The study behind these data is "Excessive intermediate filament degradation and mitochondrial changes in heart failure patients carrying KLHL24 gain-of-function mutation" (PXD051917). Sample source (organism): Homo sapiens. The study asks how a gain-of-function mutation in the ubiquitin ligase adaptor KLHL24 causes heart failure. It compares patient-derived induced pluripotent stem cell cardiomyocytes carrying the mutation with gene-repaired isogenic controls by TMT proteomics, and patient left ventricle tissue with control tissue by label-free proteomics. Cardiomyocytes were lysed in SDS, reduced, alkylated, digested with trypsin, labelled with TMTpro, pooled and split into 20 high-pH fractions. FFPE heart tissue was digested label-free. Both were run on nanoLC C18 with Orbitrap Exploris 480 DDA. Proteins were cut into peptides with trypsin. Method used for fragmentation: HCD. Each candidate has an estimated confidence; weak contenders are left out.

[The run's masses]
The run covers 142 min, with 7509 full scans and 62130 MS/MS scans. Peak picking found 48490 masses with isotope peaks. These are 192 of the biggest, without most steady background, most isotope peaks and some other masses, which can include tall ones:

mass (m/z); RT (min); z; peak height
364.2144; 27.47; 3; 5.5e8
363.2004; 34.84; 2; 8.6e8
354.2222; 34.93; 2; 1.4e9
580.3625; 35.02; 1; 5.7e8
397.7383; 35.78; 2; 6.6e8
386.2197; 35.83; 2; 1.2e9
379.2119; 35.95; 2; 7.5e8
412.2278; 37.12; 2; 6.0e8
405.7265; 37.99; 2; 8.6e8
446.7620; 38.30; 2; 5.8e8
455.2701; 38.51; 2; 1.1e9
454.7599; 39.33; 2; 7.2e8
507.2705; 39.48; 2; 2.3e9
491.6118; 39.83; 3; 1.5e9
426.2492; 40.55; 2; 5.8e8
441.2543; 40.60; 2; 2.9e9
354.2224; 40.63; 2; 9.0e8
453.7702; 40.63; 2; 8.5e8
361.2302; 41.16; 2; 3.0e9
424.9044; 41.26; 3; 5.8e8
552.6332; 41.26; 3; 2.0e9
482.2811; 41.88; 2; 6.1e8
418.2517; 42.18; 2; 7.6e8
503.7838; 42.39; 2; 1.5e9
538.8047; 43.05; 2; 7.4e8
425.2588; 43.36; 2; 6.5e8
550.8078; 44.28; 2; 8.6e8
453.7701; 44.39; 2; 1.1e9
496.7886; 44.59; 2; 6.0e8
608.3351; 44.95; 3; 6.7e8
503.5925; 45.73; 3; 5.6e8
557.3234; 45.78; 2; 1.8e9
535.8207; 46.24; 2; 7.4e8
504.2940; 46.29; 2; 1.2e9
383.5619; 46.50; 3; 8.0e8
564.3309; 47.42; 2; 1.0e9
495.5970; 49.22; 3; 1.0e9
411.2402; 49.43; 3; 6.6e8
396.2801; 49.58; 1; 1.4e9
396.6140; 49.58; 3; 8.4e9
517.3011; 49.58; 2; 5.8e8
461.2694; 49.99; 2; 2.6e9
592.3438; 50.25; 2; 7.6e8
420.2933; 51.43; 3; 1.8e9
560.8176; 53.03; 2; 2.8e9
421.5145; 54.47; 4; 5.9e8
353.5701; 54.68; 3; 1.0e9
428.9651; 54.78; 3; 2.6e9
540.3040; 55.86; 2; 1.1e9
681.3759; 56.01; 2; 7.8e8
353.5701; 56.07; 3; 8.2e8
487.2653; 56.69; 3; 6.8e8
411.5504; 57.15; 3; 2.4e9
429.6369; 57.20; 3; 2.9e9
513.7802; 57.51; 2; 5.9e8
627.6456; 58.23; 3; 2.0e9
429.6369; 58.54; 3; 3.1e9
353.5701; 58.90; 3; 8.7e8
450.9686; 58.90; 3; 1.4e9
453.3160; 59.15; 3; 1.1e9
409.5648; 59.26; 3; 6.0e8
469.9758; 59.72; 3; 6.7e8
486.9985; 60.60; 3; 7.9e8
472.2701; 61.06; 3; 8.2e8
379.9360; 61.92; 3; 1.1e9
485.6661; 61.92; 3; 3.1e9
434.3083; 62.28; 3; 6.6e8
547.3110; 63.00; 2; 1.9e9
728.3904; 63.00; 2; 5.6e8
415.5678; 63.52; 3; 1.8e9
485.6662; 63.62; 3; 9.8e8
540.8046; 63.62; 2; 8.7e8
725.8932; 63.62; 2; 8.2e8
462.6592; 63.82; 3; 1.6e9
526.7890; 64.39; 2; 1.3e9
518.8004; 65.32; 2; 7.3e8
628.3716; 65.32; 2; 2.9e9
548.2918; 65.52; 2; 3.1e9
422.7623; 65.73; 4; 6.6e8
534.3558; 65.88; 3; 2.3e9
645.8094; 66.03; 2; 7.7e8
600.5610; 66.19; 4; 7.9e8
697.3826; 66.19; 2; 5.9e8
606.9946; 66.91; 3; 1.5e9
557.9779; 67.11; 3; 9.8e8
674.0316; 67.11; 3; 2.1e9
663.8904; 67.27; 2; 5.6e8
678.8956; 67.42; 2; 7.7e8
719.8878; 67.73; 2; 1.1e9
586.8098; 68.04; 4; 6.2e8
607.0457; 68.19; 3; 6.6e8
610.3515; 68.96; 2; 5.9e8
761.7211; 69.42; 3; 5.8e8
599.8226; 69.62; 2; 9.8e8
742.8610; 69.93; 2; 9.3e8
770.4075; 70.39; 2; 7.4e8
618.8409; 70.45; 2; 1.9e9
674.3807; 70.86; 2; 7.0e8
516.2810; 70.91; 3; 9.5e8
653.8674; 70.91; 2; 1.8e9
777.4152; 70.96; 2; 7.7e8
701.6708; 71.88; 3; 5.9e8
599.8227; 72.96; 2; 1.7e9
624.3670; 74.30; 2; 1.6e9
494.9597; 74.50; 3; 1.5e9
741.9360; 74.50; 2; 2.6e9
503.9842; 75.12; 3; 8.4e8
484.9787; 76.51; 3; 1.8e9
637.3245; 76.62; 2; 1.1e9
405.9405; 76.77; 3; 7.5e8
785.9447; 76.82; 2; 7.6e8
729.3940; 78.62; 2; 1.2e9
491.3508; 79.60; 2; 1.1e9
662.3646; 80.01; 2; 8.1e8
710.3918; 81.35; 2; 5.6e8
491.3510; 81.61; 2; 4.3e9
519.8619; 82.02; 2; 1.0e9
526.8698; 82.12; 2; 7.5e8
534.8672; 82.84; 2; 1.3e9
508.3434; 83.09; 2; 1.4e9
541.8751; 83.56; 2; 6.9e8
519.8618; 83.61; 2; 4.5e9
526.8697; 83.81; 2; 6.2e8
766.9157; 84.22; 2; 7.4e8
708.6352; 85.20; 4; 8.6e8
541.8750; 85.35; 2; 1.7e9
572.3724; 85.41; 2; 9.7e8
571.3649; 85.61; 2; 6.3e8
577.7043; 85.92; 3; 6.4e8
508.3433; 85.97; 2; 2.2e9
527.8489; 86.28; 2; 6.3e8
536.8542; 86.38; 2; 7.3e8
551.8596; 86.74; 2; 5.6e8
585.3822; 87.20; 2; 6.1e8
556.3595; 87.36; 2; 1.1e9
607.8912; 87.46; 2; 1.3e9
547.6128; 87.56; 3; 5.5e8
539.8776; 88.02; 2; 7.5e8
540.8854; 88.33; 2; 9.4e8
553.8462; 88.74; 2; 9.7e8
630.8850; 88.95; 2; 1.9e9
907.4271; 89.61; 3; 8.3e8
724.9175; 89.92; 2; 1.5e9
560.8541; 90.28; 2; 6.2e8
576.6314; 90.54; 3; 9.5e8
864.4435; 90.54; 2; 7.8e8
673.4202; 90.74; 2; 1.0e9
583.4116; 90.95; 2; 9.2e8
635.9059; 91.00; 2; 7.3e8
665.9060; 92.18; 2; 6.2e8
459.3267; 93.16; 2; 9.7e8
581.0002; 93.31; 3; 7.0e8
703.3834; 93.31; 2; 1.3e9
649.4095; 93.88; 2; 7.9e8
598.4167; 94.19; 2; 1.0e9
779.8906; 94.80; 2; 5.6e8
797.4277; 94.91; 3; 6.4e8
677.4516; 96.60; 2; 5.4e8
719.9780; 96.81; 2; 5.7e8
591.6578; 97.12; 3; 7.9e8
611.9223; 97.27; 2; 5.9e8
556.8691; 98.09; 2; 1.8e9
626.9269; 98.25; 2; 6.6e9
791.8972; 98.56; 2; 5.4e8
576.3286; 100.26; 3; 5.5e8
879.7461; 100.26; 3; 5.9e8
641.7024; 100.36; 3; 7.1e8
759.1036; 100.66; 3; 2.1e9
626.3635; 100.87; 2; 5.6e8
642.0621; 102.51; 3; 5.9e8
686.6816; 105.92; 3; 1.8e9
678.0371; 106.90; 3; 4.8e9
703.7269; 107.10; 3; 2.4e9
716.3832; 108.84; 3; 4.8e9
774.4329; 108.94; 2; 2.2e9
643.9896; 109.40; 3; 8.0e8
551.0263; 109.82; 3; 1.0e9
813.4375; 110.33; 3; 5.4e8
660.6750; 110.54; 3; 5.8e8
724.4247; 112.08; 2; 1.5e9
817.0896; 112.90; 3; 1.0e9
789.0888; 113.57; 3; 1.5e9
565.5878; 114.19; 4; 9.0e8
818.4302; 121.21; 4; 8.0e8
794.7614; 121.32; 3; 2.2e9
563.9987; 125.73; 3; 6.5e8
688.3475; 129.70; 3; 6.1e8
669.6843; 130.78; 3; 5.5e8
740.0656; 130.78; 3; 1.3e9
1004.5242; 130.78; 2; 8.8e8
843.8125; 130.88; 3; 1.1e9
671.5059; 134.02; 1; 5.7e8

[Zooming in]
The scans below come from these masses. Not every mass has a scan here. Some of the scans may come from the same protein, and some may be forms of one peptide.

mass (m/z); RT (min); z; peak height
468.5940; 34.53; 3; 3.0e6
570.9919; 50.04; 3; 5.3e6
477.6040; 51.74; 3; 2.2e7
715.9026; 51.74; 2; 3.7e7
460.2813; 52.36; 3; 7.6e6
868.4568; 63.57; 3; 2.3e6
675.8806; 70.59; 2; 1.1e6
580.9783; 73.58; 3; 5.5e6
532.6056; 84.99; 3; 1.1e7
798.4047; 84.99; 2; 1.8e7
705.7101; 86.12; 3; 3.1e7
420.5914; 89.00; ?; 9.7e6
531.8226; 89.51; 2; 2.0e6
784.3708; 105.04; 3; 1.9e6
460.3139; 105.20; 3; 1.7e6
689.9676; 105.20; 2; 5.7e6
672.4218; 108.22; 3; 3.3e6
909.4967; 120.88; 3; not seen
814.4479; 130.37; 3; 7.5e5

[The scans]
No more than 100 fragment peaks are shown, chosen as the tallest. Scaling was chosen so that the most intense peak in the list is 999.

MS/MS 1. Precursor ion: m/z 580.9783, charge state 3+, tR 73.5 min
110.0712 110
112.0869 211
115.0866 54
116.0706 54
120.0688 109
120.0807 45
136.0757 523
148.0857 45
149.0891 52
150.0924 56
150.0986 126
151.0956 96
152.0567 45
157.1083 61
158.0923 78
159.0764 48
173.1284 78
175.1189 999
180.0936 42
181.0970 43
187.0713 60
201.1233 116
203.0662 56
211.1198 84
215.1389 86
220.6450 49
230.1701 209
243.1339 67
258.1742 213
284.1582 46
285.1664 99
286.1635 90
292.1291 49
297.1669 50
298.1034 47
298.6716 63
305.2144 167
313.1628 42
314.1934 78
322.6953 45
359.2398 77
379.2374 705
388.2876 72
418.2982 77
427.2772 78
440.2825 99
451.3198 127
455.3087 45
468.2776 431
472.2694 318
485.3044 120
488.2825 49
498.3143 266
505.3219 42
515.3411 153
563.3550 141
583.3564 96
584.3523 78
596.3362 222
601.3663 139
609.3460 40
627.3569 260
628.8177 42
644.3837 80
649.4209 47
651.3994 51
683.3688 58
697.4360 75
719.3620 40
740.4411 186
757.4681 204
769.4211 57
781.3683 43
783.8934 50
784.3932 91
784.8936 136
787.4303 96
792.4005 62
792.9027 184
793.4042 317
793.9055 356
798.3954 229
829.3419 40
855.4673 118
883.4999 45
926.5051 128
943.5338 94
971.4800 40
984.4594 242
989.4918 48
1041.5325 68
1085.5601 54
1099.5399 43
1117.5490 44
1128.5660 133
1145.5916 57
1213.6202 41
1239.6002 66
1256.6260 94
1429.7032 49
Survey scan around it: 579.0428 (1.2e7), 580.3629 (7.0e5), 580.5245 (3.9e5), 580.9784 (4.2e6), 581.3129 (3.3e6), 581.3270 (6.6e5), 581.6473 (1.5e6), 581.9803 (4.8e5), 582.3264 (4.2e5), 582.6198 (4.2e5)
Top hit: [TMTpro]-YQSDADLEALRR 99%
Protein: Apoptosis-stimulating of p53 protein 1 (PPP1R13B, Q96KQ4)
Peaks accounted for:
imm R-NH3	112.09
imm Y	136.08
y1-H2O	157.11
y1-NH3	158.09
internal DA-CO	159.08
y1	175.12
internal DA	187.07
internal SD	203.07
internal LE-CO	215.14
internal LE	243.13
y4++	258.17
whole tag	305.21
y2-NH3	314.19
y5++	322.70
y6++	379.24
y3-NH3	427.28
a1	440.28
b1	468.28
y8++	472.27
y4-NH3	498.31
y4	515.34
b2	596.34
y5-NH3	627.36
y11-NH3++	628.82
y5	644.38
b3	683.37
y6-NH3	740.44
y6	757.47
b4-NH3	781.37
b4	798.40
y7-NH3	855.47
y8-NH3	926.51
y8	943.53
b6	984.46
y9-NH3	1041.53
y10-NH3	1128.57
y10	1145.59
y11-NH3	1256.63

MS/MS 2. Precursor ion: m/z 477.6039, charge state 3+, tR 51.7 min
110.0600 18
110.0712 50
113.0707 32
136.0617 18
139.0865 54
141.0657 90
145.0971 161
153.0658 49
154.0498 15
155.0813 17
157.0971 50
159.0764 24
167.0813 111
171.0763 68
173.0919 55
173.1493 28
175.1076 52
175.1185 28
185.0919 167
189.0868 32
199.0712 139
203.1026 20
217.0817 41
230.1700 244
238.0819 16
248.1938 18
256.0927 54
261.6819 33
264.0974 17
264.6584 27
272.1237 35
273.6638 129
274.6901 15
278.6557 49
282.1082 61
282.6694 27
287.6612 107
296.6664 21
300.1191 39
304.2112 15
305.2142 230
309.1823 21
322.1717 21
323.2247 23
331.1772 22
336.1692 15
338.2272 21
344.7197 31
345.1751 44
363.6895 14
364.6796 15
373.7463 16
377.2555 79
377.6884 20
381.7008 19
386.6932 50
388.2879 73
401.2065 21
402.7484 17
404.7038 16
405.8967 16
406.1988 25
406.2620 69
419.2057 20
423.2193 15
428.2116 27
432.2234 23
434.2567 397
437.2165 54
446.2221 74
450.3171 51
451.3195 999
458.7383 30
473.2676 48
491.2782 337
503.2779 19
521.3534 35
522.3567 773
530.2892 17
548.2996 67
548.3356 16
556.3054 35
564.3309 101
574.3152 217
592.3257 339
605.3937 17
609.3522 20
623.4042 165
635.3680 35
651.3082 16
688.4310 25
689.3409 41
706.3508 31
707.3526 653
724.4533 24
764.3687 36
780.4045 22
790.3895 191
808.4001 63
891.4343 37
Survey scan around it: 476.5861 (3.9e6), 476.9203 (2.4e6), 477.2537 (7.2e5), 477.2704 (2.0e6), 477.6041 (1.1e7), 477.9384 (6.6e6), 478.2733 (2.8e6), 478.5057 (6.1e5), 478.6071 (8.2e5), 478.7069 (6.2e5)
Top hit: [TMTpro]-EGTDTTAK[TMTpro] 99%
Protein: Dynactin subunit 1 (DCTN1, Q14203)
Peaks accounted for:
internal GT-H2O	141.07
internal TA-CO	145.10
internal TA-H2O	155.08
internal GT	159.08
internal TA	173.09
internal TT-CO	175.11
internal TT-H2O	185.09
internal TD-CO	189.09
internal TD-H2O	199.07
internal TT	203.10
internal TD	217.08
y2++	261.68
whole tag	305.21
a1	406.26
b1	434.26
y1	451.32
b2-H2O	473.27
b2	491.28
y2	522.36
a3	564.33
b3-H2O	574.32
b3	592.33
y3-H2O	605.39
y3	623.40
b4-H2O	689.34
b4	707.35
y4	724.45
a5	780.40
b5-H2O	790.39
b5	808.40
b6-H2O	891.43

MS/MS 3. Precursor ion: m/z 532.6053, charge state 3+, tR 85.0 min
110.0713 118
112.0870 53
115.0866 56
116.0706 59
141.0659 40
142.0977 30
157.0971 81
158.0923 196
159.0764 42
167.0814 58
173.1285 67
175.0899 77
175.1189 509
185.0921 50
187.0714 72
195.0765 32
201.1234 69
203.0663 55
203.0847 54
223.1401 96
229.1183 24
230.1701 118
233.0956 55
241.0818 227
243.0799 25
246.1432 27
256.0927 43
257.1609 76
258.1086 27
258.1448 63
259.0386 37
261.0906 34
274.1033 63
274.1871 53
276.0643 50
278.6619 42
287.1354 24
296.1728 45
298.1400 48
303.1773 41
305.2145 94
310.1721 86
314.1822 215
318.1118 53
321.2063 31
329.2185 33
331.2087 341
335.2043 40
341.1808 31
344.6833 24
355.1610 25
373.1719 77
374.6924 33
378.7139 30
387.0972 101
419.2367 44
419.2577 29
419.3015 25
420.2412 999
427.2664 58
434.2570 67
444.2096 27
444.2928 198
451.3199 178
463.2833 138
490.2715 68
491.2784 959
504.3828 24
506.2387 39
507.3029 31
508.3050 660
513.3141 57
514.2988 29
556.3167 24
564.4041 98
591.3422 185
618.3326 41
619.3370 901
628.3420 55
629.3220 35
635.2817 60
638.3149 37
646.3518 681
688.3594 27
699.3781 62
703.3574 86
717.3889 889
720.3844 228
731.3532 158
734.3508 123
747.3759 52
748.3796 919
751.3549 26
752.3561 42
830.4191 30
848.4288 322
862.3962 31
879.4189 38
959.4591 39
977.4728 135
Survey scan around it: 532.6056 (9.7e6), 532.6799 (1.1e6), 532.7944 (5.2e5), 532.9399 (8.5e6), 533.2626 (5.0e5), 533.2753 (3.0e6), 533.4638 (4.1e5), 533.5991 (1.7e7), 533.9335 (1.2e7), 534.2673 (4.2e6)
Top hit: [TMTpro]-DAQEMADSLGVR 99%
Protein: Eukaryotic translation initiation factor 5B (EIF5B, O60841)
Peaks accounted for:
imm R-NH3	112.09
internal GV	157.10
y1-NH3	158.09
internal AD-CO	159.08
internal SL-CO	173.13
internal MA-CO	175.09
y1	175.12
internal AD	187.07
internal SL	201.12
internal DS	203.07
internal MA	203.08
internal EM-CO	233.10
internal EM-H2O	243.08
internal ADS-H2O	256.09
y2-NH3	257.16
internal QE	258.11
internal SLG	258.14
internal EM	261.09
internal ADS	274.10
y2	274.19
whole tag	305.21
y3-NH3	314.18
internal MAD	318.11
y3	331.21
internal DSLG	373.17
b1	420.24
y4-NH3	427.27
y4	444.29
a2	463.28
b2	491.28
y5-H2O	513.31
y5-NH3	514.30
a3	591.34
b3	619.34
y6-H2O	628.34
y6-NH3	629.32
y6	646.35
y7-H2O	699.38
y7	717.39
a4	720.38
b4-NH3	731.35
b4	748.38
y8-H2O	830.42
y8	848.43
b5-NH3	862.40
b5	879.42
y9-H2O	959.46
y9	977.47
Probable co-eluting peptide: [TMTpro]-EGM[Oxidation]NIVEAMER, charge 3, m/z 533.60; its peaks: y4 506.24, y5 635.28, b3 638.31, y6 734.35, b4 752.36

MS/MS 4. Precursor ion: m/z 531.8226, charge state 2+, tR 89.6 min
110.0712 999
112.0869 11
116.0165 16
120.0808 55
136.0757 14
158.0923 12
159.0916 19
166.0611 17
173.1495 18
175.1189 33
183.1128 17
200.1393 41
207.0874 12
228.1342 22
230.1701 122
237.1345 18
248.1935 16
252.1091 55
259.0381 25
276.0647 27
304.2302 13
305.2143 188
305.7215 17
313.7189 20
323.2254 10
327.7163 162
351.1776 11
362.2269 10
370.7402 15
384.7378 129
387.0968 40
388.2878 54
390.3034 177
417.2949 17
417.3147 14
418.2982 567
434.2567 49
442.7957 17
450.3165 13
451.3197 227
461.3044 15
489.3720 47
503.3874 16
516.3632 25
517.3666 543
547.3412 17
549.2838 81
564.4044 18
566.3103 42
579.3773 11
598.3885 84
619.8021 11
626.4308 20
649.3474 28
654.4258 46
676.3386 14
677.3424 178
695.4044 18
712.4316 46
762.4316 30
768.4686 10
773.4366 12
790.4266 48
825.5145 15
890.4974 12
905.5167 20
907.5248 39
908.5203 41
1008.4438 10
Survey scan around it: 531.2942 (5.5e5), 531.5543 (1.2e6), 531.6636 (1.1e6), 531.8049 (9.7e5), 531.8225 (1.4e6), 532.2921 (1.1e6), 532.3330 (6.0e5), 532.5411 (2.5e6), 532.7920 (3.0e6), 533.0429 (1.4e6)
Top hit: not identified

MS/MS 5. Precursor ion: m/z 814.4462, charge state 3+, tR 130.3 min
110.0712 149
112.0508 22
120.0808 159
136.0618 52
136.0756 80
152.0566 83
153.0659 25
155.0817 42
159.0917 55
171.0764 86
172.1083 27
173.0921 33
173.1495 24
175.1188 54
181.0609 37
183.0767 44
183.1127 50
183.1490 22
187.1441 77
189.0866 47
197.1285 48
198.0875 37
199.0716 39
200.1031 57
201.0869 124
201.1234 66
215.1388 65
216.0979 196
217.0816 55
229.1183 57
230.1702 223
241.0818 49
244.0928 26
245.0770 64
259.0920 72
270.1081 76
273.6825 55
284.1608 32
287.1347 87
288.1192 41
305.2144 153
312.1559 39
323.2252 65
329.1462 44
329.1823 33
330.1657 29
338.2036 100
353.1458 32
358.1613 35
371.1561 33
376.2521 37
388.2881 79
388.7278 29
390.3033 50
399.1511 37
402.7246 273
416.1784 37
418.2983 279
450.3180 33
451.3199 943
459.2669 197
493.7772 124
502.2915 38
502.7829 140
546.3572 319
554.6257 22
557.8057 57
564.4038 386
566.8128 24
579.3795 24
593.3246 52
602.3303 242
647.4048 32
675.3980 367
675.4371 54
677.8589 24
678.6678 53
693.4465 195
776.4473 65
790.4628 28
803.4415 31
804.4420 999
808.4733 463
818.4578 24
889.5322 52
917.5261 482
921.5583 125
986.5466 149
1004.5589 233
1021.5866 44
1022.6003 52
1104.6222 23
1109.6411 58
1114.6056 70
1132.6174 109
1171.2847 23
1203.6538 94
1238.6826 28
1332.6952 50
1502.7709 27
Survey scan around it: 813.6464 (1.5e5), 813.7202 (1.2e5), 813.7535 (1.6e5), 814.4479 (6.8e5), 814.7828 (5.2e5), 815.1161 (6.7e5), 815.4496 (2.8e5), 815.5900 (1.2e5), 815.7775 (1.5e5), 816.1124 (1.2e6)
Top hit: [TMTpro]-LQEELSQAESTIDELK[TMTpro] 99%
Protein: Dynactin subunit 1 (DCTN1, Q14203)
Peaks accounted for:
internal ST-H2O	171.08
internal QA-CO	172.11
internal AE-CO	173.09
internal AE-H2O	183.08
internal LS-H2O	183.11
internal TI-CO	187.14
internal ST	189.09
internal TI-H2O	197.13
internal SQ-H2O	198.09
internal ES-H2O	199.07
internal QA	200.10
internal AE	201.09
internal LS	201.12
internal TI	215.14
internal SQ	216.10
internal ES	217.08
internal ID	229.12
internal EE-H2O	241.08
internal DE	245.08
internal EE	259.09
internal AES-H2O	270.11
internal SQA	287.13
internal AES	288.12
whole tag	305.21
internal ELS-H2O	312.16
internal QAE	329.15
internal LSQ	329.18
internal ELS	330.17
internal IDE	358.16
a1	390.30
internal SQAE	416.18
b1	418.30
y1	451.32
b2	546.36
y2	564.40
a3	647.40
b3	675.40
y3-H2O	675.44
y3	693.45
a4	776.45
y4-H2O	790.46
b4	804.44
y4	808.47
a5	889.53
b5	917.53
y5	921.56
b6-H2O	986.55
b6	1004.56
y6	1022.60
a7	1104.62
y7	1109.64
b7-H2O	1114.61
b7	1132.62
b8	1203.65
y8	1238.68
b9	1332.70
b11-H2O	1502.77

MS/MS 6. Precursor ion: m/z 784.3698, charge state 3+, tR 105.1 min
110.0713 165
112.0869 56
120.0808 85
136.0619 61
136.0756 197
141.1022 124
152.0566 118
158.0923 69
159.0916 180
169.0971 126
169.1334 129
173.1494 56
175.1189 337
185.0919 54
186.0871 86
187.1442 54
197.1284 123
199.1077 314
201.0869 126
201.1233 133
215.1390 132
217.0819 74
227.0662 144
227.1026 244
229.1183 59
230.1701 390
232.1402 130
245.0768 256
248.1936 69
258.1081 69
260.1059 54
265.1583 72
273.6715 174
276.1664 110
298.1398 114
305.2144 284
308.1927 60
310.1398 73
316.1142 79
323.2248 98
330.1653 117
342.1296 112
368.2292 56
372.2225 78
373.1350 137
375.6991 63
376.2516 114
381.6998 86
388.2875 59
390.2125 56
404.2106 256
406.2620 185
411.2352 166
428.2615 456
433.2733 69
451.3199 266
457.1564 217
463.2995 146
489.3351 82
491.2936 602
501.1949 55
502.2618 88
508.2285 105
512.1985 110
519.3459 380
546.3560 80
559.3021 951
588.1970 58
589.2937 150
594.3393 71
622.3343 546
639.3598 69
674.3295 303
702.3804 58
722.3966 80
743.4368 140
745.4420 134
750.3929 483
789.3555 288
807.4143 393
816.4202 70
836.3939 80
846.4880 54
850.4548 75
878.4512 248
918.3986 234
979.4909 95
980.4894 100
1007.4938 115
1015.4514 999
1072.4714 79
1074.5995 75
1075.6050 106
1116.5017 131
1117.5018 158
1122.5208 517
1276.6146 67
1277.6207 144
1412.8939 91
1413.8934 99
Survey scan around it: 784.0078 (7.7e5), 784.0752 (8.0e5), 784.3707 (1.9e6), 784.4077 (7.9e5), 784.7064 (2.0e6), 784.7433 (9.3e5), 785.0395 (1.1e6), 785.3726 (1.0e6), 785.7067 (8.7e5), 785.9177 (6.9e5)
Top hit: [TMTpro]-WMQGAEDLTPEDDMPVGR 99%
Protein: Receptor-type tyrosine-protein phosphatase S (PTPRS, Q13332)
Peaks accounted for:
imm R-NH3	112.09
y1-NH3	158.09
imm W	159.09
internal PV-CO	169.13
y1	175.12
internal QG	186.09
internal LT-CO	187.14
internal PV	197.13
internal TP	199.11
internal AE	201.09
internal DL-CO	201.12
internal LT	215.14
internal ED-CO	217.08
internal ED-H2O	227.07
internal PE	227.10
internal DL	229.12
y2	232.14
internal ED	245.08
internal GAE	258.11
internal MQ	260.11
whole tag	305.21
internal AED	316.11
internal DLT	330.17
internal PED	342.13
internal GAED	373.14
y4-NH3	411.24
y4	428.26
internal PEDD	457.16
a1	463.30
b1	491.29
y9++	508.23
y5	559.30
internal PEDDM	588.20
a2	594.34
b2	622.33
y6	674.33
a3	722.40
b3	750.39
y7	789.36
b4	807.41
a5	850.45
b5	878.45
y8	918.40
b6	1007.49
y9	1015.45
y10	1116.50
y10 iso1	1117.50
b7	1122.52

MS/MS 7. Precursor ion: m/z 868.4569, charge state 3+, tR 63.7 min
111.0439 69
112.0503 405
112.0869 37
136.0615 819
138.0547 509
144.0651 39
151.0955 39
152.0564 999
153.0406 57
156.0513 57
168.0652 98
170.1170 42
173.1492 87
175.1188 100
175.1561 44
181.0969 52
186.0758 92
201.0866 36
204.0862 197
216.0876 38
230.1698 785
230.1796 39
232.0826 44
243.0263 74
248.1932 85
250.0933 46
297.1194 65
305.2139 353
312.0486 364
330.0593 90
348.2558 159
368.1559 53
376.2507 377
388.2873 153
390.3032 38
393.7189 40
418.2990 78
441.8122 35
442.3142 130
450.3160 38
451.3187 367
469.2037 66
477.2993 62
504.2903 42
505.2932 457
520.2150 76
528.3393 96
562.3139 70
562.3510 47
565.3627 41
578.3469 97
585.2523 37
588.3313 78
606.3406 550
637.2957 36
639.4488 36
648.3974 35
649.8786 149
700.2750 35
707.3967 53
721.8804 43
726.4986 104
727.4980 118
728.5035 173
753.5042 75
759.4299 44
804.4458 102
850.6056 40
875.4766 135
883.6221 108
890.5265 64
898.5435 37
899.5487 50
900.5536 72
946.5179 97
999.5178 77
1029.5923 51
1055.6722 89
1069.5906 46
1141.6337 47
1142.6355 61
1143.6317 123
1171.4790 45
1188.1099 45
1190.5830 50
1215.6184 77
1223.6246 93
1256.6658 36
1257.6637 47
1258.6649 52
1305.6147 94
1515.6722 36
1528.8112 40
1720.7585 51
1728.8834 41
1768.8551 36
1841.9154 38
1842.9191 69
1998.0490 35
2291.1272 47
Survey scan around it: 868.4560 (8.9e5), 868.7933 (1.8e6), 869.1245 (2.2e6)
Top hit: [TMTpro]-AETPTAAEDDNEGDK[TMTpro]K[TMTpro] 99%
Protein: Eukaryotic translation initiation factor 5B (EIF5B, O60841)
Peaks accounted for:
whole tag	305.21
a1	348.26
b1	376.25
y2++	442.31
y1	451.32
a2	477.30
b2	505.29
y4++	528.34
a3	578.35
internal PTAAED	585.25
b3-H2O	588.33
b3	606.34
y6++	649.88
y7++	707.40
b5	804.45
b6	875.48
y2	883.62
b7	946.52
y13++	999.52
y4	1055.67
b9	1190.58
b10	1305.61
y8	1528.81
b14	1720.76
y10	1728.88
y13	1998.05

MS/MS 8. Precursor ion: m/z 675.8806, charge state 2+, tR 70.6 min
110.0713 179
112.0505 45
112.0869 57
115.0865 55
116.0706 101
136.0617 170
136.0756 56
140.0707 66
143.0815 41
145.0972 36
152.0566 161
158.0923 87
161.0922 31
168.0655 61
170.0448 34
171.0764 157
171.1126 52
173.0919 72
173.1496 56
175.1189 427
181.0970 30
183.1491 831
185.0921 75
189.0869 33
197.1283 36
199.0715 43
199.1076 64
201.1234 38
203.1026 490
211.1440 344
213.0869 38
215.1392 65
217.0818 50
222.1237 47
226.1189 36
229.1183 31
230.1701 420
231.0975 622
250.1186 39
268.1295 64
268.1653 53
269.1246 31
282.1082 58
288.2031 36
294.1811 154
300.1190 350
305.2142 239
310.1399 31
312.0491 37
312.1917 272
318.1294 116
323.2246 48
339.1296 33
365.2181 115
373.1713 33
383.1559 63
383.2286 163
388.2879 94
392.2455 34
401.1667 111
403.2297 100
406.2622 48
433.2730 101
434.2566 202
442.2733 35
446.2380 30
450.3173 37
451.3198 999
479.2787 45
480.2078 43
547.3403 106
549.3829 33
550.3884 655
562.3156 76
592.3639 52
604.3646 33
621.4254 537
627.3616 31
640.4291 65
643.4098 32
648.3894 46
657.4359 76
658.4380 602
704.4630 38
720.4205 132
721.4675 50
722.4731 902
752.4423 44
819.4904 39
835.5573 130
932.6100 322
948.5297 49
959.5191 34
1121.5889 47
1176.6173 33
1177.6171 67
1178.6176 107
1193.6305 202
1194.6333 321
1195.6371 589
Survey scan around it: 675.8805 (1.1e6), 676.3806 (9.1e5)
Top hit: [TMTpro]-SSLQVEVER 70%; alternatively something else 30%
Protein: Serine/threonine-protein kinase Nek9 (NEK9, Q8TD19), if the peptide is right
Peaks accounted for:
imm R-NH3	112.09
y1-NH3	158.09
y1	175.12
whole tag	305.21
b1	392.25
y3	403.23
b2	479.28
b3	592.36
b4	720.42
b5	819.49
b6	948.53
y8	959.52

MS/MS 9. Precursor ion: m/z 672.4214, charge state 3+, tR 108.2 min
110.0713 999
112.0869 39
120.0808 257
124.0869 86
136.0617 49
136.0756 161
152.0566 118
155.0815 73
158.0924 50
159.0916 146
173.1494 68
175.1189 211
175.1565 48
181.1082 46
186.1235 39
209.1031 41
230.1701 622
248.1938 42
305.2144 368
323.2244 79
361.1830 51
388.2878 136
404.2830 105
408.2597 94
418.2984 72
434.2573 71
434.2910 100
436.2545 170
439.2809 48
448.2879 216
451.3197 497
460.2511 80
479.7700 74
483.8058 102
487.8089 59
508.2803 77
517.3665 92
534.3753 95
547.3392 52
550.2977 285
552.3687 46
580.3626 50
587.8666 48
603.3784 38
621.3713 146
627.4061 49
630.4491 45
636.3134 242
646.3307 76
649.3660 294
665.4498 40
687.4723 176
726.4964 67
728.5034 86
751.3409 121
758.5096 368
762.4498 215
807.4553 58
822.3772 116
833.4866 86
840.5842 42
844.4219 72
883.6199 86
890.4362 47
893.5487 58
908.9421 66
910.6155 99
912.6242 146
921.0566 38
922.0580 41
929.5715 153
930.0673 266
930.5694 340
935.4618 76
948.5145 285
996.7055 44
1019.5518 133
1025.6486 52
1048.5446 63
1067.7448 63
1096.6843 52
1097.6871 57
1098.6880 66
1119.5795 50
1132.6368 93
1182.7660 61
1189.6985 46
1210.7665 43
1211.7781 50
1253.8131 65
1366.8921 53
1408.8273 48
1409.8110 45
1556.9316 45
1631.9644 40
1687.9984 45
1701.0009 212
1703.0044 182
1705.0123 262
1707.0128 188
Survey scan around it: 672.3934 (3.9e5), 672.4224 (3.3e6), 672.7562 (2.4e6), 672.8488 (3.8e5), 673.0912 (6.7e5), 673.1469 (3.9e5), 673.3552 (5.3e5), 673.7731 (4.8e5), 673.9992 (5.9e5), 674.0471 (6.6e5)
Top hit: unknown

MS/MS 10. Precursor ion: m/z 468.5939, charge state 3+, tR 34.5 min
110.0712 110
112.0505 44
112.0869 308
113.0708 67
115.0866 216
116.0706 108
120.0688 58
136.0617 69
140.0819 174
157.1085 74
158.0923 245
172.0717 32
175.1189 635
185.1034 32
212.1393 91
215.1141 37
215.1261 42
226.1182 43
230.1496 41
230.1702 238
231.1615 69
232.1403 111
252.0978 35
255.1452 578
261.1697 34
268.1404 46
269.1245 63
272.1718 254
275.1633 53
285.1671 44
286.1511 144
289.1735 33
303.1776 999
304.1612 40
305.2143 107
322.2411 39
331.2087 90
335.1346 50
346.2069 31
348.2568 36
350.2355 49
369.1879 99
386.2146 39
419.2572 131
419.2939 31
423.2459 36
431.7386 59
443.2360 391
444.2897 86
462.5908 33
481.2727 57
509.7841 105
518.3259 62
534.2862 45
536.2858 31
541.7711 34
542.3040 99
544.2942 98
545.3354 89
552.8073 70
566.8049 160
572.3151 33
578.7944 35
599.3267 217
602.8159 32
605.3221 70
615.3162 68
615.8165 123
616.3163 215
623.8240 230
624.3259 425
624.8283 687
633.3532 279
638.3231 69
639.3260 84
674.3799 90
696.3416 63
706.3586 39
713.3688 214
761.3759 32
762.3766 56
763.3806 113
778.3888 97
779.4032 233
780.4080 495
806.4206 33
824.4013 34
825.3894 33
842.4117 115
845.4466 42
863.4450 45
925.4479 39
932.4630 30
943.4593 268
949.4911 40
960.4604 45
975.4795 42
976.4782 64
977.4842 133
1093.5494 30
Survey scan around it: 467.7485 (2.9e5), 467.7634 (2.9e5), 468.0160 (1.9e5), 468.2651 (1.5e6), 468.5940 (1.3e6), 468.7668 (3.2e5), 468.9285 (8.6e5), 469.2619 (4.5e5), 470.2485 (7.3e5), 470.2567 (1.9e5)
Top hit: [TMTpro]-RTENGVGNPR 99%
Protein: Apoptosis-stimulating of p53 protein 1 (PPP1R13B, Q96KQ4)
Peaks accounted for:
imm R-NH3	112.09
y1-H2O	157.11
y1-NH3	158.09
y1	175.12
b1++	231.16
y2-NH3	255.15
internal GNP	269.12
y2	272.17
whole tag	305.21
b3++	346.21
y3-NH3	369.19
y3	386.21
b5++	431.74
y4	443.24
p-H2O+++	462.59
b6++	481.27
b7++	509.78
y5	542.30
b2-NH3	545.34
b8++	566.80
y6	599.33
b3-NH3	674.38
y7-NH3	696.34
y7	713.37
y8-H2O	824.40
y8-NH3	825.39
y8	842.41
b5-NH3	845.45
y9-H2O	925.45
y9	943.46

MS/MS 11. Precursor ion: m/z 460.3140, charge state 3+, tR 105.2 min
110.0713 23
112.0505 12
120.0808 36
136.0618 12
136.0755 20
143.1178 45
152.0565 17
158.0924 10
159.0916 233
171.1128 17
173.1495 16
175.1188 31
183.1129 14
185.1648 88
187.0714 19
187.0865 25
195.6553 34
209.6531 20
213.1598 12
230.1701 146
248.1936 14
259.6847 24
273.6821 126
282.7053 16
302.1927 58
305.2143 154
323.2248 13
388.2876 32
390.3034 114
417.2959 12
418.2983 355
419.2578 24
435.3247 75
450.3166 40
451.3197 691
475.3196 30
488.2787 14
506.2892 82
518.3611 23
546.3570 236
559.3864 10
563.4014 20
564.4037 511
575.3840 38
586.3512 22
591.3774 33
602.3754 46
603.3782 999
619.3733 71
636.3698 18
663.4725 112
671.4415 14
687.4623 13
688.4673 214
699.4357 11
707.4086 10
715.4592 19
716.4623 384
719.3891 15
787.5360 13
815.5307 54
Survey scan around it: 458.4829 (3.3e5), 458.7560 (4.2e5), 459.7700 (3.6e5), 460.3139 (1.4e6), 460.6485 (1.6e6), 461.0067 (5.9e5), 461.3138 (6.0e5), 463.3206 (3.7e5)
Top hit: [TMTpro]-LQGLVLK[TMTpro] 99%
Protein: Serine/threonine-protein kinase Nek9 (NEK9, Q8TD19)
Peaks accounted for:
internal GL-CO	143.12
internal GL	171.11
internal LV-CO	185.16
internal LV	213.16
y2++	282.71
whole tag	305.21
a1	390.30
y5++	417.30
b1	418.30
y1	451.32
a2	518.36
b2	546.36
y2	564.40
a3	575.38
b3-NH3	586.35
b3	603.38
y3	663.47
a4	688.47
b4-NH3	699.44
b4	716.46
a5	787.54
b5	815.53

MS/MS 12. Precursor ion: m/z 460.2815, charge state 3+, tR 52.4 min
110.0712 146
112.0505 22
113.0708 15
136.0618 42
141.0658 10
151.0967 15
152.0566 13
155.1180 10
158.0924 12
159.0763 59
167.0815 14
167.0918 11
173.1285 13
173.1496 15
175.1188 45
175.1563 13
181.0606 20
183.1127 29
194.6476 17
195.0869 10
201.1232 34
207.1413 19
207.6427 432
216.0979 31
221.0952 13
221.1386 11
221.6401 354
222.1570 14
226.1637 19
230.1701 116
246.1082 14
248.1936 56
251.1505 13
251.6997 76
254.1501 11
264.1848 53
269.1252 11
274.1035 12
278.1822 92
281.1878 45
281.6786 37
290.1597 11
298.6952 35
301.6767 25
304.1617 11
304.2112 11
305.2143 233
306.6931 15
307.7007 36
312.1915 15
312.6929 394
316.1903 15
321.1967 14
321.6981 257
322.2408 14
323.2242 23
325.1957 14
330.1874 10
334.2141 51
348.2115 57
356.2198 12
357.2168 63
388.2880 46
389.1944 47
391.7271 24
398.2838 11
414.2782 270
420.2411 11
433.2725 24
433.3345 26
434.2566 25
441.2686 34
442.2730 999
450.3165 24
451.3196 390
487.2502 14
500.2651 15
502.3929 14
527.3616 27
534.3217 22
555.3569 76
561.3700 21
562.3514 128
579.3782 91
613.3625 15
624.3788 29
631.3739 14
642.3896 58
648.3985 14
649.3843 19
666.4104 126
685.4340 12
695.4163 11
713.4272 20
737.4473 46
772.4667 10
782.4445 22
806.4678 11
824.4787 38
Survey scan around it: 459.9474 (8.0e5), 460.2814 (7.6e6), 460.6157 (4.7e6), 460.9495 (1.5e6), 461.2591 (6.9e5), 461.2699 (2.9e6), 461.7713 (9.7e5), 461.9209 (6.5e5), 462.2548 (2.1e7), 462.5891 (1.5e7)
Top hit: [TMTpro]-HLSASQK[TMTpro] 99%
Protein: Cytochrome c oxidase subunit 4 isoform 1, mitochondrial (COX4I1, P13073)
Peaks accounted for:
imm H	110.07
internal SA-H2O	141.07
internal SA	159.08
internal LS-CO	173.13
internal LS-H2O	183.11
internal LS	201.12
internal SQ	216.10
b1++	221.64
y1++	226.16
internal SAS	246.11
b2++	278.18
y2-NH3++	281.68
whole tag	305.21
b3-H2O++	312.69
b3++	321.70
y3-NH3++	325.20
b4-H2O++	348.21
b4++	357.22
b5-H2O++	391.73
a1	414.28
b1	442.27
y1	451.32
a2	527.36
b2	555.36
y2-H2O	561.37
y2-NH3	562.35
y2	579.38
b3-H2O	624.38
b3	642.39
y3-H2O	648.40
y3-NH3	649.38
y3	666.41
a4	685.43
b4-H2O	695.42
b4	713.43
y4	737.45
b5-H2O	782.44
y5-H2O	806.47
y5	824.48

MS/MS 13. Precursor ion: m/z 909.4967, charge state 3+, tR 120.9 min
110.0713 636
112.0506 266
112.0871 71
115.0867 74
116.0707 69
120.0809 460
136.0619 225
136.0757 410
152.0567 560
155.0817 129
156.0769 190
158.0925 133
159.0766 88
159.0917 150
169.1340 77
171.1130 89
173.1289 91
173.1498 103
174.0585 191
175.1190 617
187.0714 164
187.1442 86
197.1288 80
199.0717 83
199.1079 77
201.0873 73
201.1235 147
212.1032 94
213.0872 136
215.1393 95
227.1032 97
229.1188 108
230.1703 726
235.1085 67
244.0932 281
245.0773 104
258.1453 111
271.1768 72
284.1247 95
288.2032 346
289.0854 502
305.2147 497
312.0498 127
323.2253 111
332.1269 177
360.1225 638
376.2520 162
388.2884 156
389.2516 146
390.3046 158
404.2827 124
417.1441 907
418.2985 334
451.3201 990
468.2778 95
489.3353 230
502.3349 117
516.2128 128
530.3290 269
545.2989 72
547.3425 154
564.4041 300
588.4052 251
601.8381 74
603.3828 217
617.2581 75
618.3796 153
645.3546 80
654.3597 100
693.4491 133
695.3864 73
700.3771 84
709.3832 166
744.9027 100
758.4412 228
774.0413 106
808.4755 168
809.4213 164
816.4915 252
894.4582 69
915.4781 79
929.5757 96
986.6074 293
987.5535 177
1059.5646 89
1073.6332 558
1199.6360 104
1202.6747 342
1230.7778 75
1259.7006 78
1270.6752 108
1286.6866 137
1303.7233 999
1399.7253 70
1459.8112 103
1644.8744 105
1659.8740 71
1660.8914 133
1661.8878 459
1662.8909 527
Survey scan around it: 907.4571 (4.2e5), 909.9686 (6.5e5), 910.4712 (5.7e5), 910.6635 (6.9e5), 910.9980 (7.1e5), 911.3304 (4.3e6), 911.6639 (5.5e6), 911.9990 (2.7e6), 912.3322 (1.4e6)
Compared with scan 5, the neutral mass is about 285.15 Da heavier. Recurring here: that scan's y1, y2, y3 and y4. Shifted by that mass: scan 5's b5 to 1202.67 (b7 here).
Top hit: [TMTpro]-ERLQEELSQAESTIDELK[TMTpro] 90%
Protein: Dynactin subunit 1 (DCTN1, Q14203)
Peaks accounted for:
imm R-NH3	112.09
whole tag	305.21
y1	451.32
b6++	545.30
y2	564.40
b7++	601.84
b8++	645.35
y3	693.45
b9-H2O++	700.38
b9++	709.38
b10++	744.90
y4	808.48
b11++	809.42
b13-H2O++	894.46
b7	1202.67

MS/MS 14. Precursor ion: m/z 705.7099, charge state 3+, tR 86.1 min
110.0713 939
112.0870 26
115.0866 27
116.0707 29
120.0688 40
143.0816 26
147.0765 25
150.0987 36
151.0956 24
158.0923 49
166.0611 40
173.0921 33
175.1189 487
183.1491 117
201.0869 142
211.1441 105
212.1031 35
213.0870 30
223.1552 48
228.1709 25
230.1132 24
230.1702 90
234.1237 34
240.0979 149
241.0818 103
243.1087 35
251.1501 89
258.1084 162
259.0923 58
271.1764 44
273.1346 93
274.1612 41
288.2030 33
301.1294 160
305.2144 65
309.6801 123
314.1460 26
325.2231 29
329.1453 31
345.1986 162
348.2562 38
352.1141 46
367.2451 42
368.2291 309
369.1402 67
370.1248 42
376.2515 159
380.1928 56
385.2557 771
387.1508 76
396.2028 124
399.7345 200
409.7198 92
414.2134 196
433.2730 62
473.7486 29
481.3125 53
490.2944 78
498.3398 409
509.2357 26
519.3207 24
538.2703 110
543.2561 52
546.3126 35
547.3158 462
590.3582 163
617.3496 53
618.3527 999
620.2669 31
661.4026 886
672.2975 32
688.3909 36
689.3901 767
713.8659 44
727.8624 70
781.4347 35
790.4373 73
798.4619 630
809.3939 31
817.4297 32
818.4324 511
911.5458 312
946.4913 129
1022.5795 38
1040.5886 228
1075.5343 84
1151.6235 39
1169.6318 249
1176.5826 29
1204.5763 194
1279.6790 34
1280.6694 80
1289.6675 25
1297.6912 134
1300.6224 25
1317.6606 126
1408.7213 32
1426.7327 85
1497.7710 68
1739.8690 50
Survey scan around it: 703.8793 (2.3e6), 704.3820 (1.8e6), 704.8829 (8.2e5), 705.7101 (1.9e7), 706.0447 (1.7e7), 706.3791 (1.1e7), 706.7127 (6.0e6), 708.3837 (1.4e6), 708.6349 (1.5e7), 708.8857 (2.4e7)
Top hit: [TMTpro]-AGGGAAEQEELHYIPIR 99%
Protein: Serine/threonine-protein kinase Nek9 (NEK9, Q8TD19)
Peaks accounted for:
imm H	110.07
imm R-NH3	112.09
internal AA-CO	115.09
internal AA	143.08
y1-NH3	158.09
internal AE-CO	173.09
y1	175.12
internal IP-CO	183.15
internal AE	201.09
internal IP	211.14
internal LH-CO	223.16
internal EQ-CO	230.11
internal EQ-H2O	240.10
internal EE-H2O	241.08
internal GGGA	243.11
internal LH	251.15
internal EQ	258.11
internal EE	259.09
y2-NH3	271.18
internal HY-CO	273.13
y2	288.20
internal HY	301.13
whole tag	305.21
internal AEQ	329.15
a1	348.26
y3-H2O	367.25
y3-NH3	368.23
internal EQE-H2O	369.14
b1	376.25
internal ELH	380.19
y3	385.26
internal EQE	387.15
y6++	399.73
internal LHY	414.21
b2	433.27
y4-NH3	481.31
b3	490.29
y4	498.34
internal EELH	509.24
a4	519.32
internal ELHY	543.26
b4	547.32
a5	590.36
b5	618.35
y5	661.40
b6	689.39
y11++	713.87
b12++	727.86
y6-NH3	781.43
a7	790.44
y6	798.46
b13++	809.39
b7	818.43
y7	911.55
b8	946.49
y8-H2O	1022.58
y8	1040.59
b9	1075.53
y9-H2O	1151.62
y9	1169.63
a10	1176.58
b10	1204.58
y10-H2O	1279.68
y10-NH3	1280.67
a11	1289.67
y10	1297.69
b11-NH3	1300.62
b11	1317.66
y11-H2O	1408.72
y11	1426.73
y12	1497.77
y16	1739.87

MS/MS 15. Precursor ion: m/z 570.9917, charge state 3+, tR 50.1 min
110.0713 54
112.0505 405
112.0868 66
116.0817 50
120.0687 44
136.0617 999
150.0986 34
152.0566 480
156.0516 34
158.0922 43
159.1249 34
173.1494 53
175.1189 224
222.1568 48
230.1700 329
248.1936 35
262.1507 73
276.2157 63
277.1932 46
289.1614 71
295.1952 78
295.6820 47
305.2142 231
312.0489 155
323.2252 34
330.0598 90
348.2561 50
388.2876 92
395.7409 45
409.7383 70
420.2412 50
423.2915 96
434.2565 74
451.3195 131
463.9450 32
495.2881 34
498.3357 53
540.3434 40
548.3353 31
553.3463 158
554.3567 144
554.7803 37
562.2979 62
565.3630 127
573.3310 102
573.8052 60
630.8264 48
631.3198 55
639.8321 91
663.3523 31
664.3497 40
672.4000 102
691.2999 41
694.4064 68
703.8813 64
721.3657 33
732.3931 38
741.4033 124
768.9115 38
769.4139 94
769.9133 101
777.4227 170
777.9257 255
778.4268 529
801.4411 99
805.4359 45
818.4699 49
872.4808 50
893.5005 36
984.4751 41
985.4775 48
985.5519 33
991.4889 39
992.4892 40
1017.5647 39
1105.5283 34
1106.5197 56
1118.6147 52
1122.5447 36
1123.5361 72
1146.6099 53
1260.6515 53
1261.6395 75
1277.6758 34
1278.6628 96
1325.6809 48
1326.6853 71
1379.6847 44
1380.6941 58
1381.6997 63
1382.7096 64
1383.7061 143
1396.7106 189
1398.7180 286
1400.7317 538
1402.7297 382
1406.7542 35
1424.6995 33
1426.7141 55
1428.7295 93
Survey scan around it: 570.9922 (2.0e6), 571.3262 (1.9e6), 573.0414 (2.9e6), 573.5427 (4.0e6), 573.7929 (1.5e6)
Top hit: [TMTpro]-ERVEAQENK[TMTpro] 90%
Protein: Apoptosis-stimulating of p53 protein 1 (PPP1R13B, Q96KQ4)
Peaks accounted for:
imm R-NH3	112.09
b2++	295.68
whole tag	305.21
b4++	409.74
b1	434.26
y1	451.32
y2-NH3	548.34
y2	565.36
b2-NH3	573.33
b7++	573.81
b8++	630.83
b3-NH3	672.40
y3	694.41
b4-NH3	801.44
y4-NH3	805.44
b4	818.47
b5-NH3	872.48
y5	893.50
b6	1017.56
a7	1118.61
b7	1146.61
b8	1260.65

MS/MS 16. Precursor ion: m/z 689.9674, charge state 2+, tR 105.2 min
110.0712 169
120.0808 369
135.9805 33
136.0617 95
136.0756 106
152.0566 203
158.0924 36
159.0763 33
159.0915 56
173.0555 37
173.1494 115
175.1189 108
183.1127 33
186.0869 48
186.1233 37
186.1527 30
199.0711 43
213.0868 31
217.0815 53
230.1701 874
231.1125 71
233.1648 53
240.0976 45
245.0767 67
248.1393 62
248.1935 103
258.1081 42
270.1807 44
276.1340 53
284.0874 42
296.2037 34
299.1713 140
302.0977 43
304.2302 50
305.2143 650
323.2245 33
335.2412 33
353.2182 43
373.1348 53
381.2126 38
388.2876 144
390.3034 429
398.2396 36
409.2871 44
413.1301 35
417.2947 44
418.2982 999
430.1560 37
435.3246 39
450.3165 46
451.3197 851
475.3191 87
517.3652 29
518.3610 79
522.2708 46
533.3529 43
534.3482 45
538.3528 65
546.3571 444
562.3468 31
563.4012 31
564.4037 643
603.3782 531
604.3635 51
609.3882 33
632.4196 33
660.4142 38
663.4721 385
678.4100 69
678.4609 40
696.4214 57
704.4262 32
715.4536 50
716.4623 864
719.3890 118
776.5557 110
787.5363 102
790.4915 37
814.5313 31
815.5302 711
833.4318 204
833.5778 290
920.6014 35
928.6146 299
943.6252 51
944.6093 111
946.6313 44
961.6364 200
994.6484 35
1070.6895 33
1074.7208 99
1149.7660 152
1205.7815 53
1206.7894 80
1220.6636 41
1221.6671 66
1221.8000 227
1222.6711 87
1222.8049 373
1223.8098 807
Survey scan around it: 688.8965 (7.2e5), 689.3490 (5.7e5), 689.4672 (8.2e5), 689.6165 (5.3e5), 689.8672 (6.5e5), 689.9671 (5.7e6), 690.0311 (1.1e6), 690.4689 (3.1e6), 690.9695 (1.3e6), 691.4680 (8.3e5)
Same neutral mass as scan 11, in a different charge state and at about the same time. Recurring here: that scan's b2, b3, b4, b5, y1, y2, y3 and y5++.
Top hit: [TMTpro]-LQGLVLK[TMTpro] 99%
Protein: Serine/threonine-protein kinase Nek9 (NEK9, Q8TD19)
Peaks accounted for:
internal QG-CO	158.09
internal QG	186.09
internal GLV	270.18
internal QGL	299.17
whole tag	305.21
a1	390.30
internal QGLV	398.24
y5++	417.29
b1	418.30
y1	451.32
a2	518.36
b2	546.36
y2	564.40
b3	603.38
y3	663.47
b4	716.46
y4	776.56
a5	787.54
b5	815.53
y5	833.58
b6	928.61
y6-NH3	944.61
y6	961.64

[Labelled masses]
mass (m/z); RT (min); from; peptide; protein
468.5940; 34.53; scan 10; [TMTpro]-RTENGVGNPR; PPP1R13B
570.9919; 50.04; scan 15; [TMTpro]-ERVEAQENK[TMTpro]; PPP1R13B
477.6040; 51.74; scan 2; [TMTpro]-EGTDTTAK[TMTpro]; DCTN1
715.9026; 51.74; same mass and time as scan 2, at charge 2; [TMTpro]-EGTDTTAK[TMTpro]; DCTN1
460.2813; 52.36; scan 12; [TMTpro]-HLSASQK[TMTpro]; COX4I1
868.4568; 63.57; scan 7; [TMTpro]-AETPTAAEDDNEGDK[TMTpro]K[TMTpro]; EIF5B
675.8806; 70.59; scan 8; [TMTpro]-SSLQVEVER (uncertain); NEK9, if the peptide is right
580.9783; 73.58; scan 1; [TMTpro]-YQSDADLEALRR; PPP1R13B
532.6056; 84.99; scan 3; [TMTpro]-DAQEMADSLGVR; EIF5B
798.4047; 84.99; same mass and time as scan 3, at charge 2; [TMTpro]-DAQEMADSLGVR; EIF5B
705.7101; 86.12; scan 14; [TMTpro]-AGGGAAEQEELHYIPIR; NEK9
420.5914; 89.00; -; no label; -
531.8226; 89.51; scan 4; no label; -
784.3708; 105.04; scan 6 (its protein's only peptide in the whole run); [TMTpro]-WMQGAEDLTPEDDMPVGR; PTPRS (rests on one peptide)
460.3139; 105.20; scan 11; [TMTpro]-LQGLVLK[TMTpro]; NEK9
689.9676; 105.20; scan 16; [TMTpro]-LQGLVLK[TMTpro]; NEK9
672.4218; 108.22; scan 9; no label; -
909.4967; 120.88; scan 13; [TMTpro]-ERLQEELSQAESTIDELK[TMTpro]; DCTN1
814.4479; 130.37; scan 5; [TMTpro]-LQEELSQAESTIDELK[TMTpro]; DCTN1

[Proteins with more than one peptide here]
- Scans 1, 10 and 15: 3 peptides of Apoptosis-stimulating of p53 protein 1 (PPP1R13B, Q96KQ4). These scans cover residues 114-123, 181-189 and 685-696 of its 1090 residues.
- Scans 2, 5 and 13: 3 peptides of Dynactin subunit 1 (DCTN1, Q14203). These scans cover residues 120-127 and 410-427 of its 1278 residues.
- Scans 3 and 7: 2 peptides of Eukaryotic translation initiation factor 5B (EIF5B, O60841). These scans cover residues 299-314 and 1044-1055 of its 1220 residues.
- Scans 11, 14 and 16: 2 peptides of Serine/threonine-protein kinase Nek9 (NEK9, Q8TD19). These scans cover residues 40-56 and 902-908 of its 979 residues. Scan 8 may belong here too.